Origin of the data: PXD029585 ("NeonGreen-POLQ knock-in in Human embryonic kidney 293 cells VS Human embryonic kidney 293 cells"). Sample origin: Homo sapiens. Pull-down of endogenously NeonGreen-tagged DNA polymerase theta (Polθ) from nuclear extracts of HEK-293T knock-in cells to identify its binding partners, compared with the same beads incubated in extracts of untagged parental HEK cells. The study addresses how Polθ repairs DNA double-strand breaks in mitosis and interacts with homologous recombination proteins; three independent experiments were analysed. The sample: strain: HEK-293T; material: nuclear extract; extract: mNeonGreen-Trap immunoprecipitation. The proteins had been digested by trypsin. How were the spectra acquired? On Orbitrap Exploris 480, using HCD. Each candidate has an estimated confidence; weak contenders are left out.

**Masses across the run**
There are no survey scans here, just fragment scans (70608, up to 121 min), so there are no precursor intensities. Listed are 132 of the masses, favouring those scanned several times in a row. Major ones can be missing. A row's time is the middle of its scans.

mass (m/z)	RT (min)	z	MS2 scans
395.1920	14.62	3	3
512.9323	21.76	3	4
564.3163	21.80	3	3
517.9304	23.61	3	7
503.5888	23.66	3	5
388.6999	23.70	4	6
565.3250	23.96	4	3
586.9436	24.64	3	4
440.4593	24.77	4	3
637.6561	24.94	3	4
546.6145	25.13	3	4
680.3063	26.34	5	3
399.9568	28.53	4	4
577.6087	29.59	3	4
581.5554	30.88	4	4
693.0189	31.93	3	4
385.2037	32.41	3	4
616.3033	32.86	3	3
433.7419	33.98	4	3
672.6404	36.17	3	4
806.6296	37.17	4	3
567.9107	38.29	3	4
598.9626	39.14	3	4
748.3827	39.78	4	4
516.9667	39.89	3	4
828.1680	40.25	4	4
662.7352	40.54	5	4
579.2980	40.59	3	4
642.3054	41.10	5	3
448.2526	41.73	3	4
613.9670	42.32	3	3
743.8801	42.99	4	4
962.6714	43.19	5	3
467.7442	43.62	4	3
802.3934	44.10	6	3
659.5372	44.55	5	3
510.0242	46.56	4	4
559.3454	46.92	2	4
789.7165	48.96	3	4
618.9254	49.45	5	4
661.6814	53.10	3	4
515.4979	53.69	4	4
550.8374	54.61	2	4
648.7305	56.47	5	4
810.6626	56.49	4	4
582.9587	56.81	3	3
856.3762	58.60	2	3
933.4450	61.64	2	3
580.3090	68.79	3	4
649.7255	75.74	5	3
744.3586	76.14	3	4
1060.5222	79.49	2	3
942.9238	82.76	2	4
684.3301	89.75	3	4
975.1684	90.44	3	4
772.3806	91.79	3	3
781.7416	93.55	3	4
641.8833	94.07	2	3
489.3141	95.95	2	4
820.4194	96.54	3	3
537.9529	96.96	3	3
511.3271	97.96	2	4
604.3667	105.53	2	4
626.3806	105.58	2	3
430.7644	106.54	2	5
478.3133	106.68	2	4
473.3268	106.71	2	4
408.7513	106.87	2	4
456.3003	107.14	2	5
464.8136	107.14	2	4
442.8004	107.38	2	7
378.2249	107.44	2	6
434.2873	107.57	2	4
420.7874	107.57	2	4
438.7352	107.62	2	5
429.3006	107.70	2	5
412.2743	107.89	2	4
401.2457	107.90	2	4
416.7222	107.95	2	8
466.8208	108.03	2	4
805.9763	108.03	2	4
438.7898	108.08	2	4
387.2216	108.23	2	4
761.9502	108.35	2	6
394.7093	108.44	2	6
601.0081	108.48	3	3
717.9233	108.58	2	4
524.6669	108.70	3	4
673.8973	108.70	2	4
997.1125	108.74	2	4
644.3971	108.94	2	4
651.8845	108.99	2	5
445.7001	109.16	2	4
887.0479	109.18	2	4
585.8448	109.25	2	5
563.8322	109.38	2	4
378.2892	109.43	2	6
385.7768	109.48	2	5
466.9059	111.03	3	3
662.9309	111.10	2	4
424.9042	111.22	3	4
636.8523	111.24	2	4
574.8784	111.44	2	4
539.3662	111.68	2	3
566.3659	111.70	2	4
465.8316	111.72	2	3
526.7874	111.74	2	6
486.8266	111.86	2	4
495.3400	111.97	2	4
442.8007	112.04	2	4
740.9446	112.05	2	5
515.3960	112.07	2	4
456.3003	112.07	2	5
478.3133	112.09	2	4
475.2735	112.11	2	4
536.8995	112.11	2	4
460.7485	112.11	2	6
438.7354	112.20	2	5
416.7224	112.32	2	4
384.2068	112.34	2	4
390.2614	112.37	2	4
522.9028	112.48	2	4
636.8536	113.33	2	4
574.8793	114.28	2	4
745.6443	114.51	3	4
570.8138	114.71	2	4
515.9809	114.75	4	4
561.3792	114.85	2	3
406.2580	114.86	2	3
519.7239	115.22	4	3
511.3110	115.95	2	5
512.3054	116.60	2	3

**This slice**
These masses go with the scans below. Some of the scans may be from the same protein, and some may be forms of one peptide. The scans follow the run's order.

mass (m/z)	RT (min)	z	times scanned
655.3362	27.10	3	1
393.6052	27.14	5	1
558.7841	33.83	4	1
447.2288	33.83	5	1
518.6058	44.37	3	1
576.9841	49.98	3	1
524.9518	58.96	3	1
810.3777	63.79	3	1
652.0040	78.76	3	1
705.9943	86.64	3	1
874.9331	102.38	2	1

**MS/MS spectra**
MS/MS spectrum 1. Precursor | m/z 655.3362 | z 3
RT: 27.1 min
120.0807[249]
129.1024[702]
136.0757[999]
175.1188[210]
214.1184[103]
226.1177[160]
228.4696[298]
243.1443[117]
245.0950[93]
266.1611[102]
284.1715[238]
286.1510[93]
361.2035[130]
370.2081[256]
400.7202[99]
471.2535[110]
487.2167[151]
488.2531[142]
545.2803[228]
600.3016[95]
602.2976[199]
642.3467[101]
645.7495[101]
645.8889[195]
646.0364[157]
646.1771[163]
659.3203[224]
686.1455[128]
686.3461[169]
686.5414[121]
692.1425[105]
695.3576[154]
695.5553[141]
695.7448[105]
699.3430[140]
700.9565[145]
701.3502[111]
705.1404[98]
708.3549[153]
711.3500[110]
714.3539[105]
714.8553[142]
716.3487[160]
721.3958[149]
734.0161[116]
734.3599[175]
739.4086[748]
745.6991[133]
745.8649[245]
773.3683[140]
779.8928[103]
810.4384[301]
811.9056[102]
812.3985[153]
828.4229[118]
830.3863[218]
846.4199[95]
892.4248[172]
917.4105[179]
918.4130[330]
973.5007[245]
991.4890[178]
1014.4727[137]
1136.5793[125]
Annotated peaks: 284.1715 -> y2, 642.3467 -> y5, 739.4086 -> y6, 370.2081 -> y6^2, 810.4384 -> y7, 973.5007 -> y8, 1136.5793 -> y9, 811.9056 -> y13^2, 214.1184 -> b2, 828.4229 -> b7, 991.4890 -> b8, 129.1024 -> y1-18, 266.1611 -> y2-18, 721.3958 -> y6-18, 361.2035 -> y6-18^2, 779.8928 -> y13-64^2, 136.0757 -> Y immonium
Rank 1: VNKPM[Oxidation]ELYYAPTKEHK (confidence 99%)

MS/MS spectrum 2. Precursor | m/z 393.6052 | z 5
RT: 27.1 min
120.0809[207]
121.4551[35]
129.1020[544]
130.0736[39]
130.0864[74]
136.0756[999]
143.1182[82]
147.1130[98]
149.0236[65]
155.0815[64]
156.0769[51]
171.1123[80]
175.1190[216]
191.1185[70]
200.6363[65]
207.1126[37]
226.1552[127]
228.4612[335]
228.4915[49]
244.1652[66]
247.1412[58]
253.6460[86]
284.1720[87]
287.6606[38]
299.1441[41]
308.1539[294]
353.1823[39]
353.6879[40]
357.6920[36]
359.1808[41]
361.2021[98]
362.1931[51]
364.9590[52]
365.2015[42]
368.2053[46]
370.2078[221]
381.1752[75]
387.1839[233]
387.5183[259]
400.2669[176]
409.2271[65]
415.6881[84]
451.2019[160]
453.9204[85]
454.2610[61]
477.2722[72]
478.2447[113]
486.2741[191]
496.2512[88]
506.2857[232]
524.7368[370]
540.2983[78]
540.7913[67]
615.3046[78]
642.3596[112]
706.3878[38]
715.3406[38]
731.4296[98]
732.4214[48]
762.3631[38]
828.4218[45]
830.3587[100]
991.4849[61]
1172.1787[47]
Same neutral mass as scan 1, at another charge and at about the same time. Recurring here: scan 1's b7, b8, y2, y5 and y6^2.
Annotated peaks: 147.1130 -> y1, 284.1720 -> y2, 207.1126 -> y3^2, 642.3596 -> y5, 370.2078 -> y6^2, 247.1412 -> y6^3, 715.3406 -> b6, 828.4218 -> b7, 991.4849 -> b8, 496.2512 -> b8^2, 129.1020 -> y1-18, 130.0864 -> y1-17, 361.2021 -> y6-18^2, 478.2447 -> y8-18^2, 136.0756 -> Y immonium
Rank 1: VNKPM[Oxidation]ELYYAPTKEHK (confidence 99%)

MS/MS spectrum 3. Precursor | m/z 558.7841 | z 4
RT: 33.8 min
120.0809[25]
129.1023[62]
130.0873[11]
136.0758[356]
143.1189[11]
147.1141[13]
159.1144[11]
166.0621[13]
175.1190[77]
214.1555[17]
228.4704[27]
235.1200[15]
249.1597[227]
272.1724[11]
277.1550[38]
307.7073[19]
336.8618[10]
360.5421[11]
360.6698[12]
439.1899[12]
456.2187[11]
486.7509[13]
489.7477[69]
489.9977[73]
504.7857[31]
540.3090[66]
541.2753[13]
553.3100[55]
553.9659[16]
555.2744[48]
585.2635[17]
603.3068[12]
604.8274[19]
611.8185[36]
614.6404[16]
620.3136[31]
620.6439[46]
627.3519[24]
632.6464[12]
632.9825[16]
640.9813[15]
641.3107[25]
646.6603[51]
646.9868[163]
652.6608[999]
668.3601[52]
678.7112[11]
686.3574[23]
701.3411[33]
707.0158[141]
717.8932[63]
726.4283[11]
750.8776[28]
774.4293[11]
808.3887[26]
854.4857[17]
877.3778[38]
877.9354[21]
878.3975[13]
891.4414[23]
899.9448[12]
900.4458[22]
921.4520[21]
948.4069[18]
Annotated peaks: 175.1190 -> y1, 307.7073 -> y5^2, 504.7857 -> y8^2, 336.8618 -> y8^3, 540.3090 -> y9^2, 360.5421 -> y9^3, 604.8274 -> y10^2, 686.3574 -> y11^2, 750.8776 -> y12^2, 808.3887 -> y13^2, 620.3136 -> y15^3, 652.6608 -> y16^3, 489.7477 -> y16^4, 707.0158 -> y17^3, 277.1550 -> b2, 726.4283 -> y6-17, 854.4857 -> y7-17, 877.9354 -> y14-17^2, 921.4520 -> y15-17^2, 249.1597 -> a2, 456.2187 -> int PSRD, 585.2635 -> int PSRDE, 136.0758 -> Y immonium, 489.9977 -> y16^4 iso1, 620.6439 -> y15^3 iso1
Rank 1: IYPSRDEYEAHQERVLAR (confidence 99%)

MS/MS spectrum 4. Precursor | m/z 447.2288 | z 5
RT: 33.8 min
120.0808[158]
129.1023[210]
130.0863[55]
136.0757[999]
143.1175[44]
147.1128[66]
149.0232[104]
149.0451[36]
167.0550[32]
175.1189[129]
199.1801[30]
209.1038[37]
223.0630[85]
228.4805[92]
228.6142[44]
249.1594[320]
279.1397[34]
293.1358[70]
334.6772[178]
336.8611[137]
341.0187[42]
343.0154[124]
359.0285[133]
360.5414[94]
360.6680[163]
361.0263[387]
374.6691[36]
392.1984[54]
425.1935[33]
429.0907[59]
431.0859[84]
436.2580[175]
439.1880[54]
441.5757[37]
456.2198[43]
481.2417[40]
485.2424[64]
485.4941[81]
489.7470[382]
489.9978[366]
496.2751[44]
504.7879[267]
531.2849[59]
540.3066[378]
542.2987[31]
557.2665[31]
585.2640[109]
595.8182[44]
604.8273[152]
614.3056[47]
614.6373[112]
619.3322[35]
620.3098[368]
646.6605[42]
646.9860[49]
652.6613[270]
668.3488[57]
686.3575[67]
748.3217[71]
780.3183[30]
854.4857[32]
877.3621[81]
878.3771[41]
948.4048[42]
The same neutral mass as scan 3, in a different charge state and at about the same time. Recurring here: scan 3's y8^2, y8^3, y9^2, y9^3, y10^2, y11^2, y15^3 and y16^3.
Annotated peaks: 175.1189 -> y1, 436.2580 -> y7^2, 504.7879 -> y8^2, 336.8611 -> y8^3, 540.3066 -> y9^2, 360.5414 -> y9^3, 604.8273 -> y10^2, 686.3575 -> y11^2, 620.3098 -> y15^3, 652.6613 -> y16^3, 854.4857 -> y7-17, 496.2751 -> y8-17^2, 595.8182 -> y10-18^2, 249.1594 -> a2, 209.1038 -> int AH, 456.2198 -> int PSRD, 585.2640 -> int PSRDE, 748.3217 -> int PSRDEY, 136.0757 -> Y immonium
Rank 1: IYPSRDEYEAHQERVLAR (confidence 90%)

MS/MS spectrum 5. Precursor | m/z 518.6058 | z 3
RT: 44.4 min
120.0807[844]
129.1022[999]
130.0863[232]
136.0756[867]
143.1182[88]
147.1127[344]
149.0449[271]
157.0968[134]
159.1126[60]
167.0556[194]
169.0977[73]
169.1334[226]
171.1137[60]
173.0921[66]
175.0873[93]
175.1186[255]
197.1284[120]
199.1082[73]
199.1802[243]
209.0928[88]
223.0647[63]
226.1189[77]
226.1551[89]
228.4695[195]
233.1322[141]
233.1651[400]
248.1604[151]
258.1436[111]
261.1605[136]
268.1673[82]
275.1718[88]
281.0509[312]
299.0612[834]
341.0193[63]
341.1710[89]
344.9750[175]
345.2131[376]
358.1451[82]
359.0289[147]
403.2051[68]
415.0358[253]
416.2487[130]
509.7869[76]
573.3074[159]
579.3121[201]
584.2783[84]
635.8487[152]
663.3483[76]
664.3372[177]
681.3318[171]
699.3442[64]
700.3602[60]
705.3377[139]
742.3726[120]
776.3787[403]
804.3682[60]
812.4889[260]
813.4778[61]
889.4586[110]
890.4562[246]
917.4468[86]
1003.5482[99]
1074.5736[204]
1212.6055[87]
Annotated peaks: 147.1127 -> y1, 248.1604 -> y2, 345.2131 -> y3, 416.2487 -> y4, 579.3121 -> y5, 742.3726 -> y6, 1212.6055 -> y10, 699.3442 -> b6, 129.1022 -> y1-18, 130.0863 -> y1-17, 681.3318 -> b6-18, 341.1710 -> b6-18^2, 358.1451 -> int PME, 136.0756 -> Y immonium
Rank 1: VNKPMELYYAPTK (confidence 99%)

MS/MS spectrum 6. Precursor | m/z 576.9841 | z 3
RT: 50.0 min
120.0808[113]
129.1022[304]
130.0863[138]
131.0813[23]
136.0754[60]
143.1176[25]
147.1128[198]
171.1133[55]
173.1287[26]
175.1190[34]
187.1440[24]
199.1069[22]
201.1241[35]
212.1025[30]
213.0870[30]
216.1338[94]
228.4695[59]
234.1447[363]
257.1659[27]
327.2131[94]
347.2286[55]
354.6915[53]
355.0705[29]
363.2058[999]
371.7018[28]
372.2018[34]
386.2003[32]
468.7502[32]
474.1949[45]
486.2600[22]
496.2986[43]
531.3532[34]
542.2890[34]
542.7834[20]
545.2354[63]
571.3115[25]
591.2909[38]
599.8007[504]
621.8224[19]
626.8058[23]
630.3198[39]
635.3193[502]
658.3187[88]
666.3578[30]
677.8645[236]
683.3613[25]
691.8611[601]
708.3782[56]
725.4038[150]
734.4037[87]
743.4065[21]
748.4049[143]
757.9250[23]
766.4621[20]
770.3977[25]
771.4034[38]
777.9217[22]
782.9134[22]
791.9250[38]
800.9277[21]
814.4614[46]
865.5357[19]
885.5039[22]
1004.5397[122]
Annotated peaks: 147.1128 -> y1, 234.1447 -> y2, 347.2286 -> y3, 531.3532 -> y5, 1004.5397 -> y9, 743.4065 -> y13^2, 257.1659 -> b4^2, 725.4038 -> b6, 363.2058 -> b6^2, 468.7502 -> b8^2, 542.2890 -> b9^2, 599.8007 -> b10^2, 635.3193 -> b11^2, 691.8611 -> b12^2, 748.4049 -> b13^2, 791.9250 -> b14^2, 129.1022 -> y1-18, 130.0863 -> y1-17, 216.1338 -> y2-18, 677.8645 -> y12-18^2, 734.4037 -> y13-18^2, 777.9217 -> y14-18^2, 496.2986 -> b4-17, 708.3782 -> b6-17, 354.6915 -> b6-17^2, 591.2909 -> b10-17^2, 626.8058 -> b11-17^2, 782.9134 -> b14-18^2, 571.3115 -> precursor-17^3, 173.1287 -> int SL-28, 201.1241 -> int SL, 212.1025 -> int PN, 213.0870 -> int PD, 474.1949 -> int DPNF, 545.2354 -> int PNFDA, 658.3187 -> int PNFDAL, 120.0808 -> F immonium
Rank 1: RSLRPDPNFDALISK (confidence 99%)

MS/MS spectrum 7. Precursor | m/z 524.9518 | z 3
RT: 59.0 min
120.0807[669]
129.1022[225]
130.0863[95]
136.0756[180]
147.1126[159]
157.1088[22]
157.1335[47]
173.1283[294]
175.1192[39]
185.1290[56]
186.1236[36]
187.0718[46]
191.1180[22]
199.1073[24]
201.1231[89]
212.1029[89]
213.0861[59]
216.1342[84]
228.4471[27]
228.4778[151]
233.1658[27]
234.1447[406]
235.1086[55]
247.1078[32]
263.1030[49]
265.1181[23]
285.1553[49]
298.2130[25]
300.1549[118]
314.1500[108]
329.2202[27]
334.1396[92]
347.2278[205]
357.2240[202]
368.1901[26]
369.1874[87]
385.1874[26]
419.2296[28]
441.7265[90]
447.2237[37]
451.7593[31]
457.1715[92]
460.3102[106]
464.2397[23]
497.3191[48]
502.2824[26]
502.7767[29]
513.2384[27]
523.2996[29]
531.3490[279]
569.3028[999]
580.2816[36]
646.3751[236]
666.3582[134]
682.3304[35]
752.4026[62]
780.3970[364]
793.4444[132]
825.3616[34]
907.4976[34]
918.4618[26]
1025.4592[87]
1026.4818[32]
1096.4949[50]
Compared with scan 6, the neutral mass is about 156.10 Da lighter. Recurring here: that scan's y1, y2, y3 and y5. Moved by the same mass, divided by the ion's charge: that scan's b6 to 569.3028 (b5 here), b6^2 to 285.1553 (b5^2 here), b9^2 to 464.2397 (b8^2 here).
Annotated peaks: 147.1126 -> y1, 234.1447 -> y2, 347.2278 -> y3, 460.3102 -> y4, 531.3490 -> y5, 646.3751 -> y6, 793.4444 -> y7, 502.7767 -> y9^2, 201.1231 -> b2, 357.2240 -> b3, 569.3028 -> b5, 285.1553 -> b5^2, 666.3582 -> b6, 780.3970 -> b7, 464.2397 -> b8^2, 129.1022 -> y1-18, 130.0863 -> y1-17, 216.1342 -> y2-18, 329.2202 -> y3-18, 1025.4592 -> b9-17, 513.2384 -> b9-17^2, 1096.4949 -> b10-17, 173.1283 -> a2, 752.4026 -> a7, 157.1335 -> int AL-28, 185.1290 -> int AL, 187.0718 -> int DA, 212.1029 -> int PN, 213.0861 -> int PD, 235.1086 -> int FD-28, 263.1030 -> int FD, 298.2130 -> int ALI, 300.1549 -> int DAL, 334.1396 -> int FDA, 369.1874 -> int RPD, 447.2237 -> int FDAL, 120.0807 -> F immonium
Rank 1: SLRPDPNFDALISK (confidence 99%)

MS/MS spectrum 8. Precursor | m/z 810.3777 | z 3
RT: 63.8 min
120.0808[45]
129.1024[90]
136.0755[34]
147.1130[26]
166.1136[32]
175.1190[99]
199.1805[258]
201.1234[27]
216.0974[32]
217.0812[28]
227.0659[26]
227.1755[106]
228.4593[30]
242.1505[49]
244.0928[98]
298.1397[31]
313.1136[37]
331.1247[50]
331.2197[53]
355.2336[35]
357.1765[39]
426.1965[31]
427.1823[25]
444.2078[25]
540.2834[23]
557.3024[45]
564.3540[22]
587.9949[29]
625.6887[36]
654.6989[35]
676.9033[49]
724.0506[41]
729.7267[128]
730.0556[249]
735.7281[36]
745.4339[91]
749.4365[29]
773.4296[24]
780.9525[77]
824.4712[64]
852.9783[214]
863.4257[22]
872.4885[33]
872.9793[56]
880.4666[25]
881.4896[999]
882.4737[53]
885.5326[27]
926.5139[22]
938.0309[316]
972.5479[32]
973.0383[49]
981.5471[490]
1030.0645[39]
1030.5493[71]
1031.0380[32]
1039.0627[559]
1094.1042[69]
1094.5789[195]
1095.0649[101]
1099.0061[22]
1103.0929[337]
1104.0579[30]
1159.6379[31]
Annotated peaks: 227.1755 -> b2, 564.3540 -> b5, 749.4365 -> b7, 880.4666 -> b8, 216.0974 -> y2-18, 217.0812 -> y2-17, 331.1247 -> y3-18, 199.1805 -> a2
Rank 1: LLSHLGQMGQDEMQRLENDNT (confidence 60%)

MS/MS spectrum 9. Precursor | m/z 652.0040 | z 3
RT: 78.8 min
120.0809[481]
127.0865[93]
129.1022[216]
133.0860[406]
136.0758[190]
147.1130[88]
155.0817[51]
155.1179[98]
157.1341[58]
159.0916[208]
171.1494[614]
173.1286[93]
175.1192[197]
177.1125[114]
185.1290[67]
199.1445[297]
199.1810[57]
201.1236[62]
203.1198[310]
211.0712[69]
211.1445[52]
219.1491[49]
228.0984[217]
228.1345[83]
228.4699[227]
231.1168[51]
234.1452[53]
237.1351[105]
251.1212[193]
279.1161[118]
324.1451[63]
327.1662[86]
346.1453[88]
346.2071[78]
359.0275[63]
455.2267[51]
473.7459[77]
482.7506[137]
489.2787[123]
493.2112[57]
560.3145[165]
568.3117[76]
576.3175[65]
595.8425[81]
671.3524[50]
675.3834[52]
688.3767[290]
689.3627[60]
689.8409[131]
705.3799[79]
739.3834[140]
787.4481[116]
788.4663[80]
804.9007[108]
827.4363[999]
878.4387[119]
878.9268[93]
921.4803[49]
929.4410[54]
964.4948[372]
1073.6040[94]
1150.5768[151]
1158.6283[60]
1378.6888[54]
Annotated peaks: 175.1192 -> y1, 827.4363 -> y8, 964.4948 -> y9, 482.7506 -> y9^2, 1150.5768 -> y10, 1378.6888 -> y12, 689.8409 -> y12^2, 739.3834 -> y13^2, 804.9007 -> y14^2, 878.4387 -> y15^2, 199.1445 -> b2, 346.2071 -> b3, 576.3175 -> b5, 473.7459 -> y9-18^2, 171.1494 -> a2, 251.1212 -> int FM-28, 279.1161 -> int FM, 324.1451 -> int WH, 493.2112 -> int FMVD, 120.0809 -> F immonium, 159.0916 -> W immonium
Rank 1: VVFMVDLWHPNVAAAER (confidence 99%)
Another precursor seems to contribute: VMDGLLVIAMNK/2 at m/z 652.36, with 147.1130 -> y1, 231.1168 -> b2, 346.1453 -> b3, 675.3834 -> y6, 788.4663 -> y7, 1073.6040 -> y10

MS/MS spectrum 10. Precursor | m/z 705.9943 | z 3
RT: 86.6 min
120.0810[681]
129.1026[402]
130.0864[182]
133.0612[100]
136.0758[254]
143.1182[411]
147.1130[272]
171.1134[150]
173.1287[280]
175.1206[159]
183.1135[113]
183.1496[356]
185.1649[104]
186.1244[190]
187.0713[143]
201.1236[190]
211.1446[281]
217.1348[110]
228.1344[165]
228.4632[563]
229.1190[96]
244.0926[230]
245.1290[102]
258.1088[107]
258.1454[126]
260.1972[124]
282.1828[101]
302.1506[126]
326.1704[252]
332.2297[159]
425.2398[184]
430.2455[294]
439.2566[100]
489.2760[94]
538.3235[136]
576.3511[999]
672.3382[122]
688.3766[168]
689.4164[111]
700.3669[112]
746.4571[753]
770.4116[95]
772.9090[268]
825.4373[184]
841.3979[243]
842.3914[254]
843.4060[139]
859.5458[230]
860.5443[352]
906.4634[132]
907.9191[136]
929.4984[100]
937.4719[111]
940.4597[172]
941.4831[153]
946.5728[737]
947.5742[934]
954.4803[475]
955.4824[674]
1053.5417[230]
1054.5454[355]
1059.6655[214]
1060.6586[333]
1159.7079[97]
Annotated peaks: 147.1130 -> y1, 260.1972 -> y2, 770.4116 -> y6, 907.9191 -> y15^2, 171.1134 -> b2, 302.1506 -> b3, 129.1026 -> y1-18, 130.0864 -> y1-17, 143.1182 -> a2, 120.0810 -> F immonium
Rank 1: GLMSFVEDHSNEFFTDLK (confidence 90%)

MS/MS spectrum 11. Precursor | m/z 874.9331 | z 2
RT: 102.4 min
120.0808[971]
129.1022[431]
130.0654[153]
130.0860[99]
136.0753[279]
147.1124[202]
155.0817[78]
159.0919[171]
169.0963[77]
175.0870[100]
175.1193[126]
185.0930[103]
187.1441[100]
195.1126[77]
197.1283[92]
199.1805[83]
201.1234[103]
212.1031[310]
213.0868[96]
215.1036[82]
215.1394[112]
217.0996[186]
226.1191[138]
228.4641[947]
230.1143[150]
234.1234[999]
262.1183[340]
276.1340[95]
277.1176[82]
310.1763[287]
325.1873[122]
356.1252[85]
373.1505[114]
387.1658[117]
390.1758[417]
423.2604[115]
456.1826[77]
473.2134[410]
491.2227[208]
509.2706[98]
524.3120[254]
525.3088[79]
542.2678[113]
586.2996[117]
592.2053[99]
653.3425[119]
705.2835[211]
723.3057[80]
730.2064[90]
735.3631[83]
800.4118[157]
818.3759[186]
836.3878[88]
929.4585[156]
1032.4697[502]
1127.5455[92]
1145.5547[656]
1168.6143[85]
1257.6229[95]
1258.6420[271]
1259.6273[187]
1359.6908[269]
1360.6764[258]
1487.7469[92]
Annotated peaks: 147.1124 -> y1, 310.1763 -> y2, 423.2604 -> y3, 524.3120 -> y4, 653.3425 -> y5, 800.4118 -> y6, 929.4585 -> y7, 1032.4697 -> y8, 1145.5547 -> y9, 1258.6420 -> y10, 1359.6908 -> y11, 1487.7469 -> y12, 262.1183 -> b2, 390.1758 -> b3, 491.2227 -> b4, 129.1022 -> y1-18, 130.0860 -> y1-17, 1127.5455 -> y9-18, 735.3631 -> y12-18^2, 373.1505 -> b3-17, 473.2134 -> b4-18, 586.2996 -> b5-18, 234.1234 -> a2, 187.1441 -> int TI-28, 197.1283 -> int TI-18, 212.1031 -> int QT-18, 215.1394 -> int TI, 217.0996 -> int LC, 230.1143 -> int QT, 276.1340 -> int FQ, 277.1176 -> int EF, 120.0808 -> F immonium, 136.0753 -> Y immonium
Rank 1: NFQTILCEFETLYK (confidence 99%)

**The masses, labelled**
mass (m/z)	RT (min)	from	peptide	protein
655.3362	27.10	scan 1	VNKPM[Oxidation]ELYYAPTKEHK	RNF2
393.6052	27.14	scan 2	VNKPM[Oxidation]ELYYAPTKEHK	RNF2
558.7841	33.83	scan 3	IYPSRDEYEAHQERVLAR	RNF2
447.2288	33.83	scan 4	IYPSRDEYEAHQERVLAR	RNF2
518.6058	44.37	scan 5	VNKPMELYYAPTK	RNF2
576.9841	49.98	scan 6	RSLRPDPNFDALISK	RNF2 (or a close relative)
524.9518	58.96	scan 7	SLRPDPNFDALISK	RNF2 (or a close relative)
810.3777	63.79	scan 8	LLSHLGQMGQDEMQRLENDNT (uncertain)	MMS22L, if the peptide is right
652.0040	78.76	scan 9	VVFMVDLWHPNVAAAER	ASPHD2
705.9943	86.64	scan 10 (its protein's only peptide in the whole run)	GLMSFVEDHSNEFFTDLK	ASTE1 (rests on one peptide)
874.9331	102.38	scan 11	NFQTILCEFETLYK	ASPHD2

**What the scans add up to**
- Scans 1, 2, 3, 4, 5, 6 and 7: 5 peptides of E3 ubiquitin-protein ligase RING2 (RNF2, Q99496). These scans cover residues 98-130 and 321-336 of its 336 residues. 2 of the peptides could also come from a close relative.
- Scans 9 and 11: 2 peptides of Aspartate beta-hydroxylase domain-containing protein 2 (ASPHD2, Q6ICH7). These scans cover residues 194-207 and 342-358 of its 369 residues.